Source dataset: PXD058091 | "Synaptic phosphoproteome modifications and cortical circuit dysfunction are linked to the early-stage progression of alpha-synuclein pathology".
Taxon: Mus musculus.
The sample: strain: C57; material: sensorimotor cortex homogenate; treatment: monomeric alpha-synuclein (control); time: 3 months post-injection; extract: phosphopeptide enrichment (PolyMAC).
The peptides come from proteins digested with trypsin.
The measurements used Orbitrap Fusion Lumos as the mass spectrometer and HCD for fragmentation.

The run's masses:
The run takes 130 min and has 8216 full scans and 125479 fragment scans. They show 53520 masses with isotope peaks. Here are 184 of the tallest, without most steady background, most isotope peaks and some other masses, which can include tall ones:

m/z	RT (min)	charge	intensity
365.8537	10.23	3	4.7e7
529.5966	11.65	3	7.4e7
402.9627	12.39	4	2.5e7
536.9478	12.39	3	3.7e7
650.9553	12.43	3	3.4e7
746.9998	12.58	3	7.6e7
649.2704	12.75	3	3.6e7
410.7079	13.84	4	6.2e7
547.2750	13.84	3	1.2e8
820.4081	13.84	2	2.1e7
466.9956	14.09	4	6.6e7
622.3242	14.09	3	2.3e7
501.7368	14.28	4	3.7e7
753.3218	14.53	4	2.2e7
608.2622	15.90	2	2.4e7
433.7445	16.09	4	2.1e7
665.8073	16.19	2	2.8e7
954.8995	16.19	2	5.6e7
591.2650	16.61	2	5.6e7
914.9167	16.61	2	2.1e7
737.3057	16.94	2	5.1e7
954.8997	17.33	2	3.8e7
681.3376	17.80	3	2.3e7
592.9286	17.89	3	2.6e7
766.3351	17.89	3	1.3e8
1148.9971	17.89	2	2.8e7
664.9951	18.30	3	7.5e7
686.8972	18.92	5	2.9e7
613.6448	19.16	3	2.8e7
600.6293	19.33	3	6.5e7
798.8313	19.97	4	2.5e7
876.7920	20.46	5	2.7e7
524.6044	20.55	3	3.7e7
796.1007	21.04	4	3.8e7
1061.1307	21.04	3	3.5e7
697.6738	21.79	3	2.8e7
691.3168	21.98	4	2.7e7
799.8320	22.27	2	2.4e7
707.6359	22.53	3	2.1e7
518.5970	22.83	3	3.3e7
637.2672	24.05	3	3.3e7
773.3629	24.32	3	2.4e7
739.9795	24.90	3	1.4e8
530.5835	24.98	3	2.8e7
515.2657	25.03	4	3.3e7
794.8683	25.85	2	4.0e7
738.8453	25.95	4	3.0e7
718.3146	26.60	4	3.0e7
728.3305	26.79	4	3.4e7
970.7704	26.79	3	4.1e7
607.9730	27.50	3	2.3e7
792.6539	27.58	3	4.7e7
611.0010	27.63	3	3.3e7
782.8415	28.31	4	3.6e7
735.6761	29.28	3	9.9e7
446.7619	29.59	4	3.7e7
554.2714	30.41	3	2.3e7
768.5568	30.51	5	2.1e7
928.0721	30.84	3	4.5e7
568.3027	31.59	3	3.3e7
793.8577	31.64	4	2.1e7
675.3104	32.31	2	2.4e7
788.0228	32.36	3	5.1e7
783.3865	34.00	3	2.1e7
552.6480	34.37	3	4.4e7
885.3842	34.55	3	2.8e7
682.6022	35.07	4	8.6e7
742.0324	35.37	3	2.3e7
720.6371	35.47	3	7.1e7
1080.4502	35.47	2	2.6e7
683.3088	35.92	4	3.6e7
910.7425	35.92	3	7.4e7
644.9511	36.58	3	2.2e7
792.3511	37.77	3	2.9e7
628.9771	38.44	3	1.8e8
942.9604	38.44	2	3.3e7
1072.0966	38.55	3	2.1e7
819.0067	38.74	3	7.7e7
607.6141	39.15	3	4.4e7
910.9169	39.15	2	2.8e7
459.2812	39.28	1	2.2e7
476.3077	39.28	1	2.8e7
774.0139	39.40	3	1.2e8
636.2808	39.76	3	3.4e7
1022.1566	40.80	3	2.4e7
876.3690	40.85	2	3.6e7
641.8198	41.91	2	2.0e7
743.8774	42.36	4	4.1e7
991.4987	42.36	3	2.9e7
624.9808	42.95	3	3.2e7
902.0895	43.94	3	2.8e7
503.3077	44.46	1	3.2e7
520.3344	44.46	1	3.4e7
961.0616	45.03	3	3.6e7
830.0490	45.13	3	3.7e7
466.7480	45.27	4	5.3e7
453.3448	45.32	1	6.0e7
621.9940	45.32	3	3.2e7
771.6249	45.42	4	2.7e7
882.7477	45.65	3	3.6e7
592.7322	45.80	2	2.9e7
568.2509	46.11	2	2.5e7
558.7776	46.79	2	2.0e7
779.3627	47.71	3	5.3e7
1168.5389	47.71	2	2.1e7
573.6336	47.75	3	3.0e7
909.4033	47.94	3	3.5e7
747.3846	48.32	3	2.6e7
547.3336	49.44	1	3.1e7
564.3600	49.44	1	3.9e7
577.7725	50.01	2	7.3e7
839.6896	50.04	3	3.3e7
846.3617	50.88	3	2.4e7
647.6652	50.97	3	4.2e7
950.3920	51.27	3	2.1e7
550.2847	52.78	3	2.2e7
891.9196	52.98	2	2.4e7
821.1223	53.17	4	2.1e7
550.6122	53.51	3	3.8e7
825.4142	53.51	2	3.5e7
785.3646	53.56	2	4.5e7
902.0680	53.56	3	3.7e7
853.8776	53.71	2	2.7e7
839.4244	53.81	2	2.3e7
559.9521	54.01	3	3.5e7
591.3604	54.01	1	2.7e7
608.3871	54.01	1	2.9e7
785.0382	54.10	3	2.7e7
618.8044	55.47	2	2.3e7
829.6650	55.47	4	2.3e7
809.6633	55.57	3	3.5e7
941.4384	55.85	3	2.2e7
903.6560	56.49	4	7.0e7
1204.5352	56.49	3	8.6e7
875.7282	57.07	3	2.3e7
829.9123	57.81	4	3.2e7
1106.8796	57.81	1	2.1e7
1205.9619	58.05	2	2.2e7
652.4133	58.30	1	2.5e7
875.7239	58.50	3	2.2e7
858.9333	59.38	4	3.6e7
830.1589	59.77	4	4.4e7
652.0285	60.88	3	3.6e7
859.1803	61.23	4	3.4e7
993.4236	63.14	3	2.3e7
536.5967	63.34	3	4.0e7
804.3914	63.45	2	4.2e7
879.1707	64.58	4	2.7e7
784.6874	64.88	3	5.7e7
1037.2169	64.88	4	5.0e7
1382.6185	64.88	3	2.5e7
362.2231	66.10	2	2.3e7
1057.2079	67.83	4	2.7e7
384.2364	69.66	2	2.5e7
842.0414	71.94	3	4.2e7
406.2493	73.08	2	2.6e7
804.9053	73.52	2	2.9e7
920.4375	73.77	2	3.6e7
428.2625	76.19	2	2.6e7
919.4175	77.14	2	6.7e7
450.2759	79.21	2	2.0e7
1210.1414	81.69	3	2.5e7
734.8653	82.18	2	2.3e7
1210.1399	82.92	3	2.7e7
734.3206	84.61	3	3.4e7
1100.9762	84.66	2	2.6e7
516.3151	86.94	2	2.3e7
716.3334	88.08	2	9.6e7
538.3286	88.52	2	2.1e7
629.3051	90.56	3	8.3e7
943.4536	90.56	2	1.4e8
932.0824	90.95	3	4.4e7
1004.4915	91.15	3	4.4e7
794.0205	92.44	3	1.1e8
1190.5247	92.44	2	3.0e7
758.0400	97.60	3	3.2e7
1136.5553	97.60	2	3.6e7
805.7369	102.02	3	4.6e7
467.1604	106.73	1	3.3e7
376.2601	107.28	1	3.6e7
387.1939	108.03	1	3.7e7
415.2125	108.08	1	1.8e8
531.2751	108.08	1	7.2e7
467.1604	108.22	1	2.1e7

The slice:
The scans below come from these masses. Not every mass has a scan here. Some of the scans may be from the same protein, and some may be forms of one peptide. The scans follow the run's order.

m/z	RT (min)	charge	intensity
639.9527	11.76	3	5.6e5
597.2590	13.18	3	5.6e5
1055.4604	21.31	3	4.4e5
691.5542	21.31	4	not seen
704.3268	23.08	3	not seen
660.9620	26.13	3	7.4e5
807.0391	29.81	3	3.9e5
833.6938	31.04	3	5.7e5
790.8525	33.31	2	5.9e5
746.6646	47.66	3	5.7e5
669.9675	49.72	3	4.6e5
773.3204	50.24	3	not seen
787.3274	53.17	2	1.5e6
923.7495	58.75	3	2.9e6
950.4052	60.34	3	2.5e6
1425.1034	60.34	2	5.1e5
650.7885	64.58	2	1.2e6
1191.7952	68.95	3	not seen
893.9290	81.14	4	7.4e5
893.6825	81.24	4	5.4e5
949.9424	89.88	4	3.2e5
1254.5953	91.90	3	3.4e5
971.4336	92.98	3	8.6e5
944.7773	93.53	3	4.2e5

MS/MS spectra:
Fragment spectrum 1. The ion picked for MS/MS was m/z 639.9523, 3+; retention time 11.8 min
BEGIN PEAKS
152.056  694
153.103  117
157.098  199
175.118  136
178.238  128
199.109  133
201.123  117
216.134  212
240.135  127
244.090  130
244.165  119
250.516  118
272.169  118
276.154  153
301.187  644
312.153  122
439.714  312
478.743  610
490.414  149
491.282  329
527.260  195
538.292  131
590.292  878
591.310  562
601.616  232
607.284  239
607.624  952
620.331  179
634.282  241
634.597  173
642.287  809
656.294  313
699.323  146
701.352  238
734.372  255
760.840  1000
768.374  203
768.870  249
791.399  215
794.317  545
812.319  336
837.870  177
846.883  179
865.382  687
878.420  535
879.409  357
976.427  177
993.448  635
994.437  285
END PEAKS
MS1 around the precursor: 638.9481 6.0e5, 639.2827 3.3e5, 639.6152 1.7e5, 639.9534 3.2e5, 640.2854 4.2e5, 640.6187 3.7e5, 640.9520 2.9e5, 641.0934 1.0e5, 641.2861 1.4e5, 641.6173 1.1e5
Candidate peptides:
1. KSS(+79.97)PSTGSLDSGNESKEK (likely, 80%)
2. KSSPS(+79.97)TGSLDSGNESKEK (long shot, 10%)
The doubt is over which residue is modified.
Fragment ions under the best match: b2-NH3 = 199.109, b2 = 216.134, y2 = 276.154, y8++ = 439.714, y4 = 491.282, y5 = 620.331, p-NH3+++ = 634.282, y6 = 734.372, y7 = 791.399, b8-H2O = 794.317, b8 = 812.319, y8 = 878.420, y9-NH3 = 976.427, y9 = 993.448

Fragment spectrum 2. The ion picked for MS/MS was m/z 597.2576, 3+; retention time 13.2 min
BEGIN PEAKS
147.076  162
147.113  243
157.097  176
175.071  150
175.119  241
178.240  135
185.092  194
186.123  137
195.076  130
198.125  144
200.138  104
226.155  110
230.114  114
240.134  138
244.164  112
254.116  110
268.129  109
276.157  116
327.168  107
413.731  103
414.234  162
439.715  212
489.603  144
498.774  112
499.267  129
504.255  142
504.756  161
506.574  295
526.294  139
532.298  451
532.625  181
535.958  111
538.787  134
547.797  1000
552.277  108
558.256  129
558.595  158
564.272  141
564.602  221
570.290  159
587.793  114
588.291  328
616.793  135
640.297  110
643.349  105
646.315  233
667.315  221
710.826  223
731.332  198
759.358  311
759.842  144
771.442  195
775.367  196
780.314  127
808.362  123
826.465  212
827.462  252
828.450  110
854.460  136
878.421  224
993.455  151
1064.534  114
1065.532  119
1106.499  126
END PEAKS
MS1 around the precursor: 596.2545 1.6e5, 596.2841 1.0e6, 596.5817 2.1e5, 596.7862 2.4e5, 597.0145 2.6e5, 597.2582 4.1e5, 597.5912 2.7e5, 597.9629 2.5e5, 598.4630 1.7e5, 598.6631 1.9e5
Candidate peptides:
1. SSPSTGS(+79.97)LDSGNESKEK (very likely, 90%)
2. SSPST(+79.97)GSLDSGNESKEK (long shot, 5%)
The doubt is over which residue is modified.
Fragment ions under the best match: a2 = 147.076, y1 = 147.113, b2 = 175.071, b3-H2O = 254.116, y2 = 276.157, y8++ = 439.715, p-H3PO4+++ = 564.602, y12-H3PO4++ = 616.793, y13-H3PO4++ = 667.315, y14-H3PO4++ = 710.826, y15-H3PO4++ = 759.358, y8 = 878.421, y9 = 993.455

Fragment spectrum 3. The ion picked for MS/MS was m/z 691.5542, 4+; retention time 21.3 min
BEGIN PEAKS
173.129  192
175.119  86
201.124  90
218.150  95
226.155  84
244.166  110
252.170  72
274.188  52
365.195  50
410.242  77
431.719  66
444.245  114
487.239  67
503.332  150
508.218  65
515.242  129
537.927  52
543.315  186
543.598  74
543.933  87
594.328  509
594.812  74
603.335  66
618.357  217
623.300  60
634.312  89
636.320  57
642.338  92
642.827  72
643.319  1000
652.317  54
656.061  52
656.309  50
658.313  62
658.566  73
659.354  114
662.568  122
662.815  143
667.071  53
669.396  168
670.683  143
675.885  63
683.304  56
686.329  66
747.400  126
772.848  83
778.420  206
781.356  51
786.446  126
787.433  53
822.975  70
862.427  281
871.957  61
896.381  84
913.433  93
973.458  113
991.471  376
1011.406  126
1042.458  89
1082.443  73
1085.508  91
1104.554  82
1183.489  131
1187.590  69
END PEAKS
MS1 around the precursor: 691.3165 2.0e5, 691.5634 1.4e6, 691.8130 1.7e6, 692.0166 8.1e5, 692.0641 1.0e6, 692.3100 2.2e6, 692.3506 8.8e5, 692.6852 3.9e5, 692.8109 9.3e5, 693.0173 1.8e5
Candidate peptides: unassigned

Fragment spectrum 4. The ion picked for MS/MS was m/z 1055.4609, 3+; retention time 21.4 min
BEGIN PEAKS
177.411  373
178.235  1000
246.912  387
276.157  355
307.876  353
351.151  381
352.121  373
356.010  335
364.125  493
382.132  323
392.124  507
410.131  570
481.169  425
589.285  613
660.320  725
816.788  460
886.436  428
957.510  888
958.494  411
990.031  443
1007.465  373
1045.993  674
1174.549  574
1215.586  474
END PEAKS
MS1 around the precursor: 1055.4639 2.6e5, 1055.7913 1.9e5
Candidate peptides: no confident match

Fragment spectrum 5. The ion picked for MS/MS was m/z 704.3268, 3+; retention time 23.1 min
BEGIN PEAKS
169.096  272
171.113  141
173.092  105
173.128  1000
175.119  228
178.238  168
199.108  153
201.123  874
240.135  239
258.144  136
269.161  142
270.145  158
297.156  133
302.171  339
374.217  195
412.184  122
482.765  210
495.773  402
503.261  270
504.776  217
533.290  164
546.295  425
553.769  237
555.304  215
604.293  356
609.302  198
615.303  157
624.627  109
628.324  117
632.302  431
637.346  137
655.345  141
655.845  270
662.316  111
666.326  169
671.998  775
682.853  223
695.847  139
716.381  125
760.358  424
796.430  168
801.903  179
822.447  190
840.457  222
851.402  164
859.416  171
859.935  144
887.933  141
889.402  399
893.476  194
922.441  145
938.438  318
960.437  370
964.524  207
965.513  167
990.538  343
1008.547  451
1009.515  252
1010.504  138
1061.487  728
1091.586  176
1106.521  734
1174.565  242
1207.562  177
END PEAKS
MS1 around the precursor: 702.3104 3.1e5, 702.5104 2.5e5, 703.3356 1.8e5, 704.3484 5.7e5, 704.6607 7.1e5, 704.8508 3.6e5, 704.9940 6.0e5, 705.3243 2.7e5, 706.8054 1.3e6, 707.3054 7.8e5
Candidate peptides:
1. GIS(+79.97)GNGDKKITAEQEEAQR (very likely, 90%)
Fragment ions: b2 = 171.113, y1 = 175.119, b3-H3PO4 = 240.135, b4-H3PO4 = 297.156, y3 = 374.217, y4 = 503.261, y5 = 632.302, y6 = 760.358, y14++ = 801.903, y7 = 889.402, y8 = 960.437, y9 = 1061.487, y10 = 1174.565

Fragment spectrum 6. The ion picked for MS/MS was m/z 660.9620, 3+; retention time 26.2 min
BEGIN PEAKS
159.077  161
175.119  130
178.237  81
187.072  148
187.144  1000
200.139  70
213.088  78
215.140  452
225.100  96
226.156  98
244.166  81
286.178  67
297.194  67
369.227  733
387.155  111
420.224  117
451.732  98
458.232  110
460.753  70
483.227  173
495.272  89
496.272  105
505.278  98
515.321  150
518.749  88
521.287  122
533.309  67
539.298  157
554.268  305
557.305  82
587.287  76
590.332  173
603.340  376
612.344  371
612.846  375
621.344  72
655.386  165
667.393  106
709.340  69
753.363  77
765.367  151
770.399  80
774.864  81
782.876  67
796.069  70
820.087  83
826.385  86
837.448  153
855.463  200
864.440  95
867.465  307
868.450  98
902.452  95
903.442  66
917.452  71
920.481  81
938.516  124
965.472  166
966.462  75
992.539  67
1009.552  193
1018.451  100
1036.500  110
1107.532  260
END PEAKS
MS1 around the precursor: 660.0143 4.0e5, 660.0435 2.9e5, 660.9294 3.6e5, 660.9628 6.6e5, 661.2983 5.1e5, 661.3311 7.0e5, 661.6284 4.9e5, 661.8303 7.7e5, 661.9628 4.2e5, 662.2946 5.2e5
Candidate peptides:
1. TLS(+79.97)PAKSPSSS(+79.97)TGSIASSR (long shot, 10%)
2. TLS(+79.97)PAKSPSSST(+79.97)GSIASSR (long shot, 10%)
3. TLS(+79.97)PAKSPSSSTGS(+79.97)IASSR (long shot, 10%)
4. TLSPAKS(+79.97)PSSS(+79.97)TGSIASSR (long shot, 10%)
The doubt is over which residue is modified.
Fragment ions under the best match: y1 = 175.119, a2 = 187.144, b2 = 215.140, internal PAK = 297.194, y4 = 420.224, b10++ = 518.749, y5 = 533.309, b7-H3PO4 = 667.393, b7 = 765.367, b10-H3PO4 = 938.516, b10-H2O = 1018.451, b10 = 1036.500

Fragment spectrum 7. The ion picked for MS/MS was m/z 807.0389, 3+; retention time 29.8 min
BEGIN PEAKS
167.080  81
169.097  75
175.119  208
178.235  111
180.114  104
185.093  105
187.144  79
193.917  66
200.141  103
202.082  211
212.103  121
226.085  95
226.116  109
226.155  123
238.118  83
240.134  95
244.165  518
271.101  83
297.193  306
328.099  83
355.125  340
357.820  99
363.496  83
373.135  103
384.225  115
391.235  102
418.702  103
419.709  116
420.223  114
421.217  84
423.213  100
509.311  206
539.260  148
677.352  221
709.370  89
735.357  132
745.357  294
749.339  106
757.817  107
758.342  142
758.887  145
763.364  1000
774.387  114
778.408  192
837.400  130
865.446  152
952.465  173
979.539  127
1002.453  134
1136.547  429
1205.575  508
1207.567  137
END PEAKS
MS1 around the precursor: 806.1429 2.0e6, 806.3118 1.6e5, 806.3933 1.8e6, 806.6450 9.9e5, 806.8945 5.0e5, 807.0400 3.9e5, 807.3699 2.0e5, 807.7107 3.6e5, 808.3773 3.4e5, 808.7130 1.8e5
Candidate peptides:
1. SNSTETLSPAKS(+79.97)PSSSTGSIASSR (toss-up, 50%)
2. SNSTETLS(+79.97)PAKSPSSSTGSIASSR (long shot, 20%)
3. SNS(+79.97)TETLSPAKSPSSSTGSIASSR (long shot, 5%)
The doubt is over which residue is modified.
Fragment ions under the best match: y1 = 175.119, b2 = 202.082, b3-H2O = 271.101, internal PAK = 297.193, b4-NH3 = 373.135, internal SPAK = 384.225, y4 = 420.223, y7 = 677.352, p-H3PO4+++ = 774.387, y8 = 778.408, y9 = 865.446, y10 = 952.465, y12 = 1136.547, y13-H3PO4 = 1205.575

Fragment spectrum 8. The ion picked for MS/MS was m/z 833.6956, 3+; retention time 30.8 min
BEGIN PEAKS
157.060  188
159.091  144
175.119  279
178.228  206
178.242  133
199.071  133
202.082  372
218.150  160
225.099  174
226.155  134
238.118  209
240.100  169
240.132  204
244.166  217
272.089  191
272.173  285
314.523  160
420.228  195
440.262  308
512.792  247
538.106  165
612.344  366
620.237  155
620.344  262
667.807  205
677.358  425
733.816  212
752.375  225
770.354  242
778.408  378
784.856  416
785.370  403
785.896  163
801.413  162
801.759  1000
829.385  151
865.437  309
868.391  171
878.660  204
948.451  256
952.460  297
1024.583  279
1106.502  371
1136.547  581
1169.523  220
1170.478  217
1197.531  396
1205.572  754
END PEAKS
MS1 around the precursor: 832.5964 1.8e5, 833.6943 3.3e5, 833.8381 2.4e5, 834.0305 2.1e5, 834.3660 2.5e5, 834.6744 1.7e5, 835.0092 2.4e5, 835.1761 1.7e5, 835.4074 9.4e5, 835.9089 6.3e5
Candidate peptides:
1. SNSTETLS(+79.97)PAKS(+79.97)PSSSTGSIASSR (toss-up, 40%)
2. SNSTET(+79.97)LSPAKS(+79.97)PSSSTGSIASSR (long shot, 10%)
3. SNST(+79.97)ETLSPAKS(+79.97)PSSSTGSIASSR (long shot, 10%)
4. SNS(+79.97)TETLSPAKS(+79.97)PSSSTGSIASSR (long shot, 5%)
The doubt is over which residue is modified.
Fragment ions under the best match: y1 = 175.119, b2 = 202.082, b3-NH3 = 272.089, y4 = 420.228, y6 = 620.344, y7 = 677.358, y8 = 778.408, y9 = 865.437, y10 = 952.460, y12 = 1136.547, y23-H2O++ = 1197.531, y13-H3PO4 = 1205.572

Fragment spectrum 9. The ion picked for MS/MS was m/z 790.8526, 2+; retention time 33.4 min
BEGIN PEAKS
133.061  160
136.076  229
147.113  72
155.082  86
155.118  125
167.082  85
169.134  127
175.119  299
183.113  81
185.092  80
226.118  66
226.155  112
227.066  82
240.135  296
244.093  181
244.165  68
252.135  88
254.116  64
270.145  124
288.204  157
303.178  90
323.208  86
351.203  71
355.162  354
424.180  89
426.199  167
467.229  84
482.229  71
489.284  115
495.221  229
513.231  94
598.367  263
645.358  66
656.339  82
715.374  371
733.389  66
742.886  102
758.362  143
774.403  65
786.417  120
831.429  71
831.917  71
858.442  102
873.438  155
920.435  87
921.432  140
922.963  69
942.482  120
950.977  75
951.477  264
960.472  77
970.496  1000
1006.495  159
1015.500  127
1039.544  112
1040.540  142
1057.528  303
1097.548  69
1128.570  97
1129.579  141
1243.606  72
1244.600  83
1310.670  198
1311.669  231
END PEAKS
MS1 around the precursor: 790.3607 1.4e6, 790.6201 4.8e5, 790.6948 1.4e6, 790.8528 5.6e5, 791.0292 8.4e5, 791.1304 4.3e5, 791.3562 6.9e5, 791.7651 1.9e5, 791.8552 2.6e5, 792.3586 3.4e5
Candidate peptides:
1. S(+79.97)LGDASPSAPESVGAR (near certain, 99%)
Fragment ions: y1 = 175.119, b2-H3PO4 = 183.113, b3-H3PO4 = 240.135, internal GDA = 244.093, y3 = 303.178, b4-H3PO4 = 355.162, b5-H3PO4 = 426.199, internal PSAPE = 482.229, y5 = 489.284, b6-H3PO4 = 513.231, y7 = 715.374, y8 = 786.417, y9 = 873.438, y10 = 970.496, y11 = 1057.528, y12 = 1128.570, y13 = 1243.606, y13 isotope = 1244.600

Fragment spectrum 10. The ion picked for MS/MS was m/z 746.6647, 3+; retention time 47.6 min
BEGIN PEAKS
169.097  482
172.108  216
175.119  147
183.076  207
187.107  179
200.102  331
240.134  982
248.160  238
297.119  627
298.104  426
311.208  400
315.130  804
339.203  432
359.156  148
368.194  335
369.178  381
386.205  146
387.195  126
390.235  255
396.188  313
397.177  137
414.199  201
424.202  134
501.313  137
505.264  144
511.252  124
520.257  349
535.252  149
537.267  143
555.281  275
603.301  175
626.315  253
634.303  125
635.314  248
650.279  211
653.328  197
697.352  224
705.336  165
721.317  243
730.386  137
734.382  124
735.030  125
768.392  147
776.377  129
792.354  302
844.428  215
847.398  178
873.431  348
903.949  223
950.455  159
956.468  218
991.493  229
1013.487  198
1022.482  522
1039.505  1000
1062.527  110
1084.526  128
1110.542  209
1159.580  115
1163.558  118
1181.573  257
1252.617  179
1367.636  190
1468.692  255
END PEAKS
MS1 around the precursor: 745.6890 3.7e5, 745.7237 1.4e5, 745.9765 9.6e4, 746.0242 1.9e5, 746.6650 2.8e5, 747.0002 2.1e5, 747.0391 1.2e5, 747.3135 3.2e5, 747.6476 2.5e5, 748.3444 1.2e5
Candidate peptides:
1. ETRHSWDS(+79.97)PAFNNDVVQR (toss-up, 60%)
2. ETRHS(+79.97)WDSPAFNNDVVQR (long shot, 20%)
3. ET(+79.97)RHSWDSPAFNNDVVQR (long shot, 5%)
The doubt is over which residue is modified.
Fragment ions under the best match: y1 = 175.119, b3 = 387.195, y7-NH3++ = 414.199, y4 = 501.313, y12++ = 721.317, y6 = 730.386, y7 = 844.428, y8 = 991.493, y9 = 1062.527, y10 = 1159.580

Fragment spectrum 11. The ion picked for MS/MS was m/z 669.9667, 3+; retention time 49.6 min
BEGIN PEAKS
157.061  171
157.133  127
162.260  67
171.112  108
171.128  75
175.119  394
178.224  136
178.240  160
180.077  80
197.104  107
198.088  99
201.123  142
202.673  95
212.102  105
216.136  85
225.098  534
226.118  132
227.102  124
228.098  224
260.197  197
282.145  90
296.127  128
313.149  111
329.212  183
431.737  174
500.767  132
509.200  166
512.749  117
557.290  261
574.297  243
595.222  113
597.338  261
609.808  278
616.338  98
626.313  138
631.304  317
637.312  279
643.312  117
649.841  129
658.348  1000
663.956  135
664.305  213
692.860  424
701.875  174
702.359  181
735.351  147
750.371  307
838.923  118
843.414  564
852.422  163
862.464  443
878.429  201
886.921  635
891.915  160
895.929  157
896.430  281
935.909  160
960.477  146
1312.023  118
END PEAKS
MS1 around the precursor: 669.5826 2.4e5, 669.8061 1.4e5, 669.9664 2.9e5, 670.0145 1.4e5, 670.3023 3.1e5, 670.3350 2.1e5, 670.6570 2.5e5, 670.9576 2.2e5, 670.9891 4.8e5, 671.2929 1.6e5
Candidate peptides:
1. HSWDS(+79.97)PAFNNDVVQRR (near certain, 99%)
Fragment ions: y1 = 175.119, a2 = 197.104, b2 = 225.098, y5++ = 329.212, y8++ = 500.767, y9++ = 574.297, b5-H3PO4 = 595.222, p-H3PO4+++ = 637.312, y11-NH3++ = 649.841, y11++ = 658.348, p-H2O+++ = 663.956, y12-H3PO4++ = 692.860, y13-H3PO4++ = 750.371, y14-H3PO4++ = 843.414, y15-H3PO4++ = 886.921, y15++ = 935.909

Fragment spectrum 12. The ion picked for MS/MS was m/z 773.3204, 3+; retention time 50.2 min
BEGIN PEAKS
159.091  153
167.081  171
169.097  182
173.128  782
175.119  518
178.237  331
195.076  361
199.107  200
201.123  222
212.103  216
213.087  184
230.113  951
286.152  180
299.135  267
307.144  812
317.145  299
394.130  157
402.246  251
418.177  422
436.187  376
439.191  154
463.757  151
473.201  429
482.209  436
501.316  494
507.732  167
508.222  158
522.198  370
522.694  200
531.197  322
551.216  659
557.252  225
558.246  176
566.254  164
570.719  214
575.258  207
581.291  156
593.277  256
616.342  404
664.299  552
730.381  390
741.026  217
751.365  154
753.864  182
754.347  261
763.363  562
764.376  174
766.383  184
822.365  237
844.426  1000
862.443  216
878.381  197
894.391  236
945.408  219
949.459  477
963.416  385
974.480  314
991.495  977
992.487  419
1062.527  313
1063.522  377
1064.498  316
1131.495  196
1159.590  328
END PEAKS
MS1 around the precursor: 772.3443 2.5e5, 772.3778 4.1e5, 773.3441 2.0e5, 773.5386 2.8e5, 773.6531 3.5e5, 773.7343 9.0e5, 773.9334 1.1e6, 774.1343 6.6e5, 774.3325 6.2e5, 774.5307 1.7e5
Candidate peptides:
1. ETRHS(+79.97)WDS(+79.97)PAFNNDVVQR (toss-up, 50%)
2. ET(+79.97)RHSWDS(+79.97)PAFNNDVVQR (toss-up, 45%)
The doubt is over which residue is modified.
Fragment ions under the best match: Imm-W = 159.091, y1 = 175.119, b2-H2O = 213.087, y2-NH3 = 286.152, y3 = 402.246, y4 = 501.316, b8-H3PO4++ = 531.197, b5-H3PO4 = 593.277, y5 = 616.342, y6 = 730.381, y7 = 844.426, b7-H3PO4 = 894.391, y8-NH3 = 974.480, y8 = 991.495, y9 = 1062.527, y9 isotope = 1063.522, y10 = 1159.590

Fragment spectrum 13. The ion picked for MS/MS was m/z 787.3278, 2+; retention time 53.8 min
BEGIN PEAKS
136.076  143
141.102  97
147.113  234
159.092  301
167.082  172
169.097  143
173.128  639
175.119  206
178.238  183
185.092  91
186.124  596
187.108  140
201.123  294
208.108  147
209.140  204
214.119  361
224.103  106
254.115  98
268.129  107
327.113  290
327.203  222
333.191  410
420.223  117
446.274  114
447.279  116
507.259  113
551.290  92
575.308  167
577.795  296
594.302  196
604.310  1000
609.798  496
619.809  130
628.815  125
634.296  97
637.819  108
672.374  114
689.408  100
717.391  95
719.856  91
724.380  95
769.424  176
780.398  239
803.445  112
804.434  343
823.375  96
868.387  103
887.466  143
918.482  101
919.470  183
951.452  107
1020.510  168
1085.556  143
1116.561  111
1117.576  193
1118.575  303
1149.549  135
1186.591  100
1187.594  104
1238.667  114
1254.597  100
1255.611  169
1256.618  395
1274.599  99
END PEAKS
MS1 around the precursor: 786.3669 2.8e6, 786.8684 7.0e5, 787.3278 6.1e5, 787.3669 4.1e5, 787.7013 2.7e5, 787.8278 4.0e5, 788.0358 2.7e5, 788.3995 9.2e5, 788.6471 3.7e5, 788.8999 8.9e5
Candidate peptides:
1. C(+57.02)PS(+79.97)PTM(+15.99)SLPSSWK (near certain, 99%)
Fragment ions: y1 = 147.113, Imm-W = 159.092, b3-H3PO4 = 327.113, y2 = 333.191, y3 = 420.223, y4 = 507.259, y5 = 604.310, y11-H3PO4++ = 609.798, y6 = 717.391, y7 = 804.434, y8 = 951.452, y10-CH4SO = 1085.556, y10 = 1149.549

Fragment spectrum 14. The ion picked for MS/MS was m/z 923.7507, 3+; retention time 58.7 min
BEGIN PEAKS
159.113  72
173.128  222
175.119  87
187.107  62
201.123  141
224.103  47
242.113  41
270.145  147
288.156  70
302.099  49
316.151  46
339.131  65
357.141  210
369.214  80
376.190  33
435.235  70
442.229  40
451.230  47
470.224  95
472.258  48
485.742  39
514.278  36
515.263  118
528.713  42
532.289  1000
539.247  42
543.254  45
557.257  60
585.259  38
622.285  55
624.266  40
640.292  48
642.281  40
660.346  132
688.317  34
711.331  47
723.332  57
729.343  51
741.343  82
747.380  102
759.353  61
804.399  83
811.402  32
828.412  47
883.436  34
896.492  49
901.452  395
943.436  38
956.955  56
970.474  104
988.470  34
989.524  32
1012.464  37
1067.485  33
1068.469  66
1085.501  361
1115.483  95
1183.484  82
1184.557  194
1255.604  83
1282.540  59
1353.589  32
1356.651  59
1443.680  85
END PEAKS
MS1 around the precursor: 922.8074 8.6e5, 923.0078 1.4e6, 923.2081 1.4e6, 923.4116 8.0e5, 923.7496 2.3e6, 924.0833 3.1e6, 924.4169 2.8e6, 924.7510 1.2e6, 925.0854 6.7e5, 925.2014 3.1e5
Candidate peptides:
1. TVSVEGDAPGSDLSTAVDS(+79.97)PGSQPPYR (near certain, 99%)
Fragment ions: internal VS-CO = 159.113, a2 = 173.128, y1 = 175.119, internal VS = 187.107, b2 = 201.123, internal PGS-H2O = 224.103, internal PGS = 242.113, b3-H2O = 270.145, b3 = 288.156, internal EGD = 302.099, internal SVE = 316.151, internal PGSD = 357.141, b4-H2O = 369.214, y3 = 435.235, y8-H2O++ = 442.229, y8++ = 451.230, internal PGSDL = 470.224, y9-H3PO4++ = 485.742, y4-H2O = 514.278, y4-NH3 = 515.263, y4 = 532.289, y10-H3PO4++ = 543.254, internal PGSDLS = 557.257, y5 = 660.346, b7 = 688.317, b8-H2O = 741.343, y6 = 747.380, b8 = 759.353, y7 = 804.399, y8-H2O = 883.436, y8 = 901.452, y19-H3PO4++ = 956.955, y9-H3PO4 = 970.474, y10-H3PO4 = 1085.501, b12 = 1115.483, y10 = 1183.484, y12-H3PO4 = 1255.604, y11 = 1282.540, y12 = 1353.589, y13-H3PO4 = 1356.651, y14-H3PO4 = 1443.680

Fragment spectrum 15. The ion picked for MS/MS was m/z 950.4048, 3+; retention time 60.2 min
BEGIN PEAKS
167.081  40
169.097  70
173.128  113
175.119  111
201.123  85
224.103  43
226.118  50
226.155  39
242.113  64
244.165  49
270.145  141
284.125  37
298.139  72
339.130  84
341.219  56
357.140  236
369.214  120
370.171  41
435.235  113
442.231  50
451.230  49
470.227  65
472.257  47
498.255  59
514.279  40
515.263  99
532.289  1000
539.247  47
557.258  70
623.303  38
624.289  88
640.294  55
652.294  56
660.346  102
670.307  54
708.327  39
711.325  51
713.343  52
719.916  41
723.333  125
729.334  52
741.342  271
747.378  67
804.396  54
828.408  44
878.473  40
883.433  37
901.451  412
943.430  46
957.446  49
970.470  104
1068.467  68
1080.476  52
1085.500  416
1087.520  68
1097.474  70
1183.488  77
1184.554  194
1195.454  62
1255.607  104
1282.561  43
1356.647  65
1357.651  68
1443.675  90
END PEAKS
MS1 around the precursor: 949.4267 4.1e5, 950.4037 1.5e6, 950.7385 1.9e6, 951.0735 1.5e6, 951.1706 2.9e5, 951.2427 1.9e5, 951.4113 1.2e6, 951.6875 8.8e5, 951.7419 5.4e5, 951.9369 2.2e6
Against scan 14, this peptide measures about 79.96 Da heavier. Shared peaks include that scan's y3, y4, y5, y6, y7, y8, y8++ and y10. Shifted by that mass: that scan's b12 to 1195.454.
Candidate peptides:
1. TVS(+79.97)VEGDAPGSDLSTAVDS(+79.97)PGSQPPYR (very likely, 85%)
2. TVSVEGDAPGS(+79.97)DLSTAVDS(+79.97)PGSQPPYR (long shot, 10%)
The doubt is over which residue is modified.
Fragment ions under the best match: internal AP = 169.097, a2 = 173.128, y1 = 175.119, b2 = 201.123, internal PGS-H2O = 224.103, internal QP = 226.118, internal PGS = 242.113, b3-H3PO4 = 270.145, internal DAP = 284.125, internal PGSD = 357.140, b4-H3PO4 = 369.214, internal PGSQ = 370.171, y3 = 435.235, y8++ = 451.230, internal PGSDL = 470.227, b5-H3PO4 = 498.255, y4-H2O = 514.279, y4-NH3 = 515.263, y4 = 532.289, internal PGSDLS = 557.258, y5 = 660.346, b7-H3PO4 = 670.307, b8-H3PO4 = 741.342, y6 = 747.378, y7 = 804.396, y8-H2O = 883.433, y8 = 901.451, y9-H3PO4 = 970.470, y10-H3PO4 = 1085.500, b12-H3PO4 = 1097.474, y10 = 1183.488, b12 = 1195.454, y12-H3PO4 = 1255.607, y13-H3PO4 = 1356.647, y13-H3PO4 isotope = 1357.651, y14-H3PO4 = 1443.675

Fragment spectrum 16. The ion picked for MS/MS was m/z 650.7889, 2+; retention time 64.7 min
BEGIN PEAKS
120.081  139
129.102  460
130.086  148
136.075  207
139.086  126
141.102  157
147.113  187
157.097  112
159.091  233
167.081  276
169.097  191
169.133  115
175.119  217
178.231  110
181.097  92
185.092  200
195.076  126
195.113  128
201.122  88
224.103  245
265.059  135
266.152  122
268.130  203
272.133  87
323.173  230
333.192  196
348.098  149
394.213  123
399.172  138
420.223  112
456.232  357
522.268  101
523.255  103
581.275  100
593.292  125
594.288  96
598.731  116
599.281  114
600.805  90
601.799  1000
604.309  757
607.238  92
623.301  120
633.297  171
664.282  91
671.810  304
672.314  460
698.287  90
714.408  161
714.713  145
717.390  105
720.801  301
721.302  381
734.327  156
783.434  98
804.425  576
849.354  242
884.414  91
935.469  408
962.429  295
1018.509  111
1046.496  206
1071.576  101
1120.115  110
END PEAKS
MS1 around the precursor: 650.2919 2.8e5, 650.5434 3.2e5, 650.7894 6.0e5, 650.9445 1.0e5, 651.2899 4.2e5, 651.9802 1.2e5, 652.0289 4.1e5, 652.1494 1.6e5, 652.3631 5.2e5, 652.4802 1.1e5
Compared with scan 13, the neutral mass is about 273.08 Da lighter. The peaks in common include that scan's y1, y2, y3, y5, y6 and y7.
Candidate peptides:
1. S(+79.97)PTMSLPSSWK (near certain, 98%)
Fragment ions: y1-H2O = 129.102, y1-NH3 = 130.086, y1 = 147.113, Imm-W = 159.091, b2-H3PO4 = 167.081, b2 = 265.059, b3-H3PO4 = 268.130, y2 = 333.192, b3-H2O = 348.098, b4-H3PO4 = 399.172, y3 = 420.223, b6-H3PO4 = 599.281, p-H3PO4++ = 601.799, y5 = 604.309, y6 = 717.390, y7 = 804.425, y8 = 935.469, y9-H2O = 1018.509

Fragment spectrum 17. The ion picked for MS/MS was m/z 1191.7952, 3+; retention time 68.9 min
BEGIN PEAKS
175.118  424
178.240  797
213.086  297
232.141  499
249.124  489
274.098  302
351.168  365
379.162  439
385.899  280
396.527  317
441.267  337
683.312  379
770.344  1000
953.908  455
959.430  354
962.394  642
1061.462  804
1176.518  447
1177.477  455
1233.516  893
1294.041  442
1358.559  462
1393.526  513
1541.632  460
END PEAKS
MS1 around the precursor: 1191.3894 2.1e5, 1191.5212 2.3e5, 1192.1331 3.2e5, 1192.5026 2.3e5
Candidate peptides:
1. SSGFYEDPSSTGGPDS(+79.97)PPSTFC(+57.02)GDSGFSGSGSYGR (long shot, 25%)
2. SSGFY(+79.97)EDPSSTGGPDSPPSTFC(+57.02)GDSGFSGSGSYGR (long shot, 10%)
3. SSGFYEDPS(+79.97)STGGPDSPPSTFC(+57.02)GDSGFSGSGSYGR (long shot, 5%)
4. SSGFYEDPSS(+79.97)TGGPDSPPSTFC(+57.02)GDSGFSGSGSYGR (long shot, 5%)
The doubt is over which residue is modified.
Fragment ions under the best match: y1 = 175.118, internal DP = 213.086, y2 = 232.141, internal TF = 249.124, a4 = 351.168, b4 = 379.162, y7 = 683.312, y8 = 770.344, y11 = 1061.462, y13 = 1233.516

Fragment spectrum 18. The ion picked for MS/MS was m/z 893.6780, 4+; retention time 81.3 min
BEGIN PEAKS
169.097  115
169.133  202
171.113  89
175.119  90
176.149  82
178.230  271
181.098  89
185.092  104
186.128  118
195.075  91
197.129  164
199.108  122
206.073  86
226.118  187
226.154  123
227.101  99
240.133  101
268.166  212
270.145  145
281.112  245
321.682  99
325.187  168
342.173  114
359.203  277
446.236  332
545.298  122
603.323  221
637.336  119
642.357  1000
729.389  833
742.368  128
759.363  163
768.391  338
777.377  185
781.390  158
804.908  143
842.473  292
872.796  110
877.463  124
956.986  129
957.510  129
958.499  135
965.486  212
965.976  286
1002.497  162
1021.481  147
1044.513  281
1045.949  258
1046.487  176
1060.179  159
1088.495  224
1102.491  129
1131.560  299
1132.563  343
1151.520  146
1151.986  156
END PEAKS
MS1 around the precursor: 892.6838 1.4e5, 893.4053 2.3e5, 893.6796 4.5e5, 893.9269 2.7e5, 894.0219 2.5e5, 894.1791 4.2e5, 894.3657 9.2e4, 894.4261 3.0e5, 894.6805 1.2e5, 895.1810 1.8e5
Candidate peptides:
1. SSPGLYTAPVQDSLQPTAVS(+79.97)PTYSSDISPVSPSR (likely, 75%)
2. SSPGLYTAPVQDSLQPTAVSPT(+79.97)YSSDISPVSPSR (long shot, 10%)
The doubt is over which residue is modified.
Fragment ions under the best match: internal AP = 169.097, internal PV-CO = 169.133, internal GL = 171.113, y1 = 175.119, internal PT-H2O = 181.098, internal SP = 185.092, internal PV = 197.129, internal PT = 199.108, internal QP = 226.118, internal PGL = 268.166, internal TAP = 270.145, y6++ = 321.682, internal PVQ = 325.187, y3-NH3 = 342.173, y3 = 359.203, y4 = 446.236, y5 = 545.298, y6 = 642.357, y7 = 729.389, b8-H2O = 759.363, b8 = 777.377, y8 = 842.473, y9 = 957.510, y19-H3PO4++ = 965.486, y11 = 1131.560, y11 isotope = 1132.563

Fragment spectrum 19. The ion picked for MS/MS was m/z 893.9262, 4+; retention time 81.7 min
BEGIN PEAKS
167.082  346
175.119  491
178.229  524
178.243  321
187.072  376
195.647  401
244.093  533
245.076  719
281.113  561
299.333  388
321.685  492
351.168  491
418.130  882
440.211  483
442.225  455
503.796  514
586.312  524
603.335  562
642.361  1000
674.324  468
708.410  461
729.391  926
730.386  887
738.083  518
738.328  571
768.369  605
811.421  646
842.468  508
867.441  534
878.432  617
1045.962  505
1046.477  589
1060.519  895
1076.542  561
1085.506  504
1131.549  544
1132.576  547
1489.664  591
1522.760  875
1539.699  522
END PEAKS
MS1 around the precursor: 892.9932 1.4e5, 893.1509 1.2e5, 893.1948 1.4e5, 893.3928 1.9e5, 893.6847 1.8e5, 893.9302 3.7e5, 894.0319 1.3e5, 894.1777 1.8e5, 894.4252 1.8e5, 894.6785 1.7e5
Candidate peptides:
1. SSPGLYTAPVQDSLQPTAVSPTY(+79.97)SSDISPVSPSR with an M+1 precursor (long shot, 35%)
2. SSPGLY(+79.97)TAPVQDSLQPTAVSPTYSSDISPVSPSR with an M+1 precursor (long shot, 10%)
The doubt is over which residue is modified.
Fragment ions under the best match: y1 = 175.119, y6++ = 321.685, b5 = 442.225, y6 = 642.361, y7 = 729.391, y13++ = 738.328, y8 = 842.468, y11 = 1131.549

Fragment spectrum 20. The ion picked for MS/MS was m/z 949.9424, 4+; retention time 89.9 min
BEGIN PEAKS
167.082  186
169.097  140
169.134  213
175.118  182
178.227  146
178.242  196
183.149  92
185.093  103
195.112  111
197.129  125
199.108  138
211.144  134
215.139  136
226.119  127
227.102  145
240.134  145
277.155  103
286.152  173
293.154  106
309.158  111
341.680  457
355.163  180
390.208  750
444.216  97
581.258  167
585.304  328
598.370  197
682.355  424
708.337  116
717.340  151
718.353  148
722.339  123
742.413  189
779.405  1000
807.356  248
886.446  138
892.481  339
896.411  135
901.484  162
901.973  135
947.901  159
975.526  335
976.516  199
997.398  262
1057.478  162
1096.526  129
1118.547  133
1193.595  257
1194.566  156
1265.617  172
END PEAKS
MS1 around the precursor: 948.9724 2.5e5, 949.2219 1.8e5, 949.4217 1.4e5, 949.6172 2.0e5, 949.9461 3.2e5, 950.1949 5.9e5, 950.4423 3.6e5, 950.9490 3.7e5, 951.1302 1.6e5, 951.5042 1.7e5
Candidate peptides:
1. RESKEQQEDS(+79.97)SATSFSDLPLYLDDPVPPPSPER (long shot, 20%)
2. RESKEQQEDSS(+79.97)ATSFSDLPLYLDDPVPPPSPER (long shot, 20%)
3. RESKEQQEDSSATS(+79.97)FSDLPLYLDDPVPPPSPER (long shot, 15%)
4. RESKEQQEDSSATSFS(+79.97)DLPLYLDDPVPPPSPER (long shot, 10%)
The doubt is over which residue is modified.
Fragment ions under the best match: y1 = 175.118, b2 = 286.152, y5++ = 293.154, y6++ = 341.680, y7++ = 390.208, y5 = 585.304, y6 = 682.355, y7 = 779.405, b7 = 886.446, b17-H3PO4++ = 947.901, y9 = 975.526

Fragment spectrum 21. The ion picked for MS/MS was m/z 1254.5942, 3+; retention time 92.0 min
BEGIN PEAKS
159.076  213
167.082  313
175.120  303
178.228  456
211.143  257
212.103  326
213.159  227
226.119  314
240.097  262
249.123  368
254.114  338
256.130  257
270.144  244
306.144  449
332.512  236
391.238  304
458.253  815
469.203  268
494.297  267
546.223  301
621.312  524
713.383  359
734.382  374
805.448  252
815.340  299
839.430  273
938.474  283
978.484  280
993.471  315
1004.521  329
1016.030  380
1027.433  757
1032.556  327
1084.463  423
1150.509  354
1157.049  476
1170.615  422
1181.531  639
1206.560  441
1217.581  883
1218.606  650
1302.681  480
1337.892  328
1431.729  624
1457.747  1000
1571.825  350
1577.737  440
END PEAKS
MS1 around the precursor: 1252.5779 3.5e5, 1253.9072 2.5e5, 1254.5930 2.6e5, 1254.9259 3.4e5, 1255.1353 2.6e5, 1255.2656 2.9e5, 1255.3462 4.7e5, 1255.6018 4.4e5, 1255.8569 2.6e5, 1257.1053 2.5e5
Candidate peptides:
1. SAFTPATATGSS(+79.97)PS(+79.97)PVLGQGEKVEGLQAQALYPWR (long shot, 25%)
2. SAFTPATATGS(+79.97)SPS(+79.97)PVLGQGEKVEGLQAQALYPWR (long shot, 10%)
3. SAFTPAT(+79.97)ATGSSPS(+79.97)PVLGQGEKVEGLQAQALYPWR (long shot, 10%)
4. SAFT(+79.97)PATATGSSPS(+79.97)PVLGQGEKVEGLQAQALYPWR (long shot, 10%)
The doubt is over which residue is modified.
Fragment ions under the best match: b2 = 159.076, y1 = 175.120, internal TPA = 270.144, b3 = 306.144, y3 = 458.253, y4 = 621.312, y6 = 805.448, y17-NH3++ = 978.484, y8 = 1004.521, b24-H3PO4++ = 1181.531, y11 = 1302.681, y12 = 1431.729

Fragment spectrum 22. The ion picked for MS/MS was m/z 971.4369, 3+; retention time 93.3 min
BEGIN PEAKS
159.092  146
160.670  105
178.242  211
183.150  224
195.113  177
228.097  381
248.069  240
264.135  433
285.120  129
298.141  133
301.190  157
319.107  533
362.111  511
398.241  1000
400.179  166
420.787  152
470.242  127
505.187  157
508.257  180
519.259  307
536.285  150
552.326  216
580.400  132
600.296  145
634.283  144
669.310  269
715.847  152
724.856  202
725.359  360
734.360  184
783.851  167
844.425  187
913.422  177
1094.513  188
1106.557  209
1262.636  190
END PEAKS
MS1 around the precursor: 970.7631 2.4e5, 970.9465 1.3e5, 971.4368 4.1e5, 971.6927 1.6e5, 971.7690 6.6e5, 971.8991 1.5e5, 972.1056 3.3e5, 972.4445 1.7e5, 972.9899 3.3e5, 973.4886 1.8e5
Candidate peptides:
1. SC(+57.02)AWPTSNFSPLPPS(+79.97)PPIMISS(+79.97)PPGK (long shot, 15%)
2. SC(+57.02)AWPTSNFSPLPPSPPIMIS(+79.97)S(+79.97)PPGK (long shot, 15%)
3. SC(+57.02)AWPTSNFS(+79.97)PLPPSPPIMISS(+79.97)PPGK (long shot, 10%)
4. SC(+57.02)AWPTSNFSPLPPS(+79.97)PPIMIS(+79.97)SPPGK (long shot, 10%)
The doubt is over which residue is modified.
Fragment ions under the best match: Imm-W = 159.092, b2 = 248.069, y3 = 301.190, b3 = 319.107, internal PPS(+79.97) = 362.111, y4 = 398.241, b4 = 505.187, internal PTSNFS = 634.283

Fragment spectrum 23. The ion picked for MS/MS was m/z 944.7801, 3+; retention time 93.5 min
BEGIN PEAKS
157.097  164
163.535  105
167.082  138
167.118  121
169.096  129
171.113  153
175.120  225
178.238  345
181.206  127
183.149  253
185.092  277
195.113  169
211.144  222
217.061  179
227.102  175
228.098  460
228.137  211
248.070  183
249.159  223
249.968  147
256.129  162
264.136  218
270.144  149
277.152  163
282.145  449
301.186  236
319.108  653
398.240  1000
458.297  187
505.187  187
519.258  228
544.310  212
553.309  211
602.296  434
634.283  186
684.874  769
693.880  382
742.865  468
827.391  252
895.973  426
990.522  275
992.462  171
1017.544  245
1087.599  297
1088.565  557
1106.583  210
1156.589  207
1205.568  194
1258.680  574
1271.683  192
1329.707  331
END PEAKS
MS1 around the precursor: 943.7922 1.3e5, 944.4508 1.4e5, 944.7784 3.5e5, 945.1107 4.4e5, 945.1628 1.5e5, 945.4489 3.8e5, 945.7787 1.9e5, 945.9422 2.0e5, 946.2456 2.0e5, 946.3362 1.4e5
Candidate peptides:
1. SC(+57.02)AWPTSNFSPLPPSPPIMISS(+79.97)PPGK (toss-up, 50%)
2. SC(+57.02)AWPTSNFSPLPPSPPIMIS(+79.97)SPPGK (toss-up, 40%)
The doubt is over which residue is modified.
Fragment ions under the best match: b2 = 248.070, internal PPS-H2O = 264.136, internal PPS = 282.145, y3 = 301.186, b3 = 319.108, y4 = 398.240, b4 = 505.187, y11-H3PO4++ = 553.309, y11++ = 602.296, internal PTSNFS = 634.283, y14-H3PO4++ = 693.880, y14++ = 742.865, y9-NH3 = 992.462

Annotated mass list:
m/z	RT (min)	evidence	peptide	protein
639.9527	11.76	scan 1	KSS(+79.97)PSTGSLDSGNESKEK (site uncertain)	Acap2
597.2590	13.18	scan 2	SSPSTGS(+79.97)LDSGNESKEK (site uncertain)	Acap2
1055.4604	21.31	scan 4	unknown	-
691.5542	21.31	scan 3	unknown	-
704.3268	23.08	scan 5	GIS(+79.97)GNGDKKITAEQEEAQR	a variant or close relative of Slc8a2
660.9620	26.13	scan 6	TLS(+79.97)PAKSPSSS(+79.97)TGSIASSR (only a guess)	Adam22, if the peptide is right
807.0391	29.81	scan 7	SNSTETLSPAKS(+79.97)PSSSTGSIASSR (uncertain)	Adam22, if the peptide is right
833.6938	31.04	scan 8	SNSTETLS(+79.97)PAKS(+79.97)PSSSTGSIASSR (only a guess)	Adam22, if the peptide is right
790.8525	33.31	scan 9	S(+79.97)LGDASPSAPESVGAR	Dact3
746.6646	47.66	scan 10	ETRHSWDS(+79.97)PAFNNDVVQR (site uncertain)	Iqsec2
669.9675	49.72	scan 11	HSWDS(+79.97)PAFNNDVVQRR	Iqsec2
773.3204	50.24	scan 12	ETRHS(+79.97)WDS(+79.97)PAFNNDVVQR (site uncertain)	Iqsec2
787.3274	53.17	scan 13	C(+57.02)PS(+79.97)PTM(+15.99)SLPSSWK	Synpo
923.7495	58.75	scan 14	TVSVEGDAPGSDLSTAVDS(+79.97)PGSQPPYR	a variant or close relative of Iqsec2
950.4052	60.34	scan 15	TVS(+79.97)VEGDAPGSDLSTAVDS(+79.97)PGSQPPYR (site uncertain)	a variant or close relative of Iqsec2
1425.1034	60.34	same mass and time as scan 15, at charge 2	TVS(+79.97)VEGDAPGSDLSTAVDS(+79.97)PGSQPPYR (site uncertain)	a variant or close relative of Iqsec2
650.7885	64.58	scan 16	S(+79.97)PTMSLPSSWK	Synpo
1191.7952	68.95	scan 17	SSGFYEDPSSTGGPDS(+79.97)PPSTFC(+57.02)GDSGFSGSGSYGR (only a guess)	Dact3, if the peptide is right
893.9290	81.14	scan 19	SSPGLYTAPVQDSLQPTAVSPTY(+79.97)SSDISPVSPSR with an M+1 precursor (only a guess)	Synpo, if the peptide is right
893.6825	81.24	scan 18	SSPGLYTAPVQDSLQPTAVS(+79.97)PTYSSDISPVSPSR (uncertain)	Synpo, if the peptide is right
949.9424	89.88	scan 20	RESKEQQEDS(+79.97)SATSFSDLPLYLDDPVPPPSPER (only a guess)	Iqsec2, if the peptide is right
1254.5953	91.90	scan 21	SAFTPATATGSS(+79.97)PS(+79.97)PVLGQGEKVEGLQAQALYPWR (only a guess)	Itsn1, if the peptide is right
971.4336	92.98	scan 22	SC(+57.02)AWPTSNFSPLPPS(+79.97)PPIMISS(+79.97)PPGK (only a guess)	Enah, if the peptide is right
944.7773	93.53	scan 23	SC(+57.02)AWPTSNFSPLPPSPPIMISS(+79.97)PPGK (site uncertain)	Enah

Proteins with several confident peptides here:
- Scans 1 and 2: 2 peptides of Arf-GAP with coiled-coil, ANK repeat and PH domain-containing protein 2 (Acap2, Q6ZQK5). These scans cover residues 377-394 of its 770 residues.
- Scans 10, 11, 12, 14 and 15: 3 peptides of IQ motif and SEC7 domain-containing protein 2 (Iqsec2, Q5DU25) or of its close relatives. Scan 20 may belong here too.
- Scans 13 and 16: 2 peptides of Synaptopodin (Synpo, Q8CC35). These scans cover residues 738-750 of its 929 residues. Scans 18 and 19 may belong here too.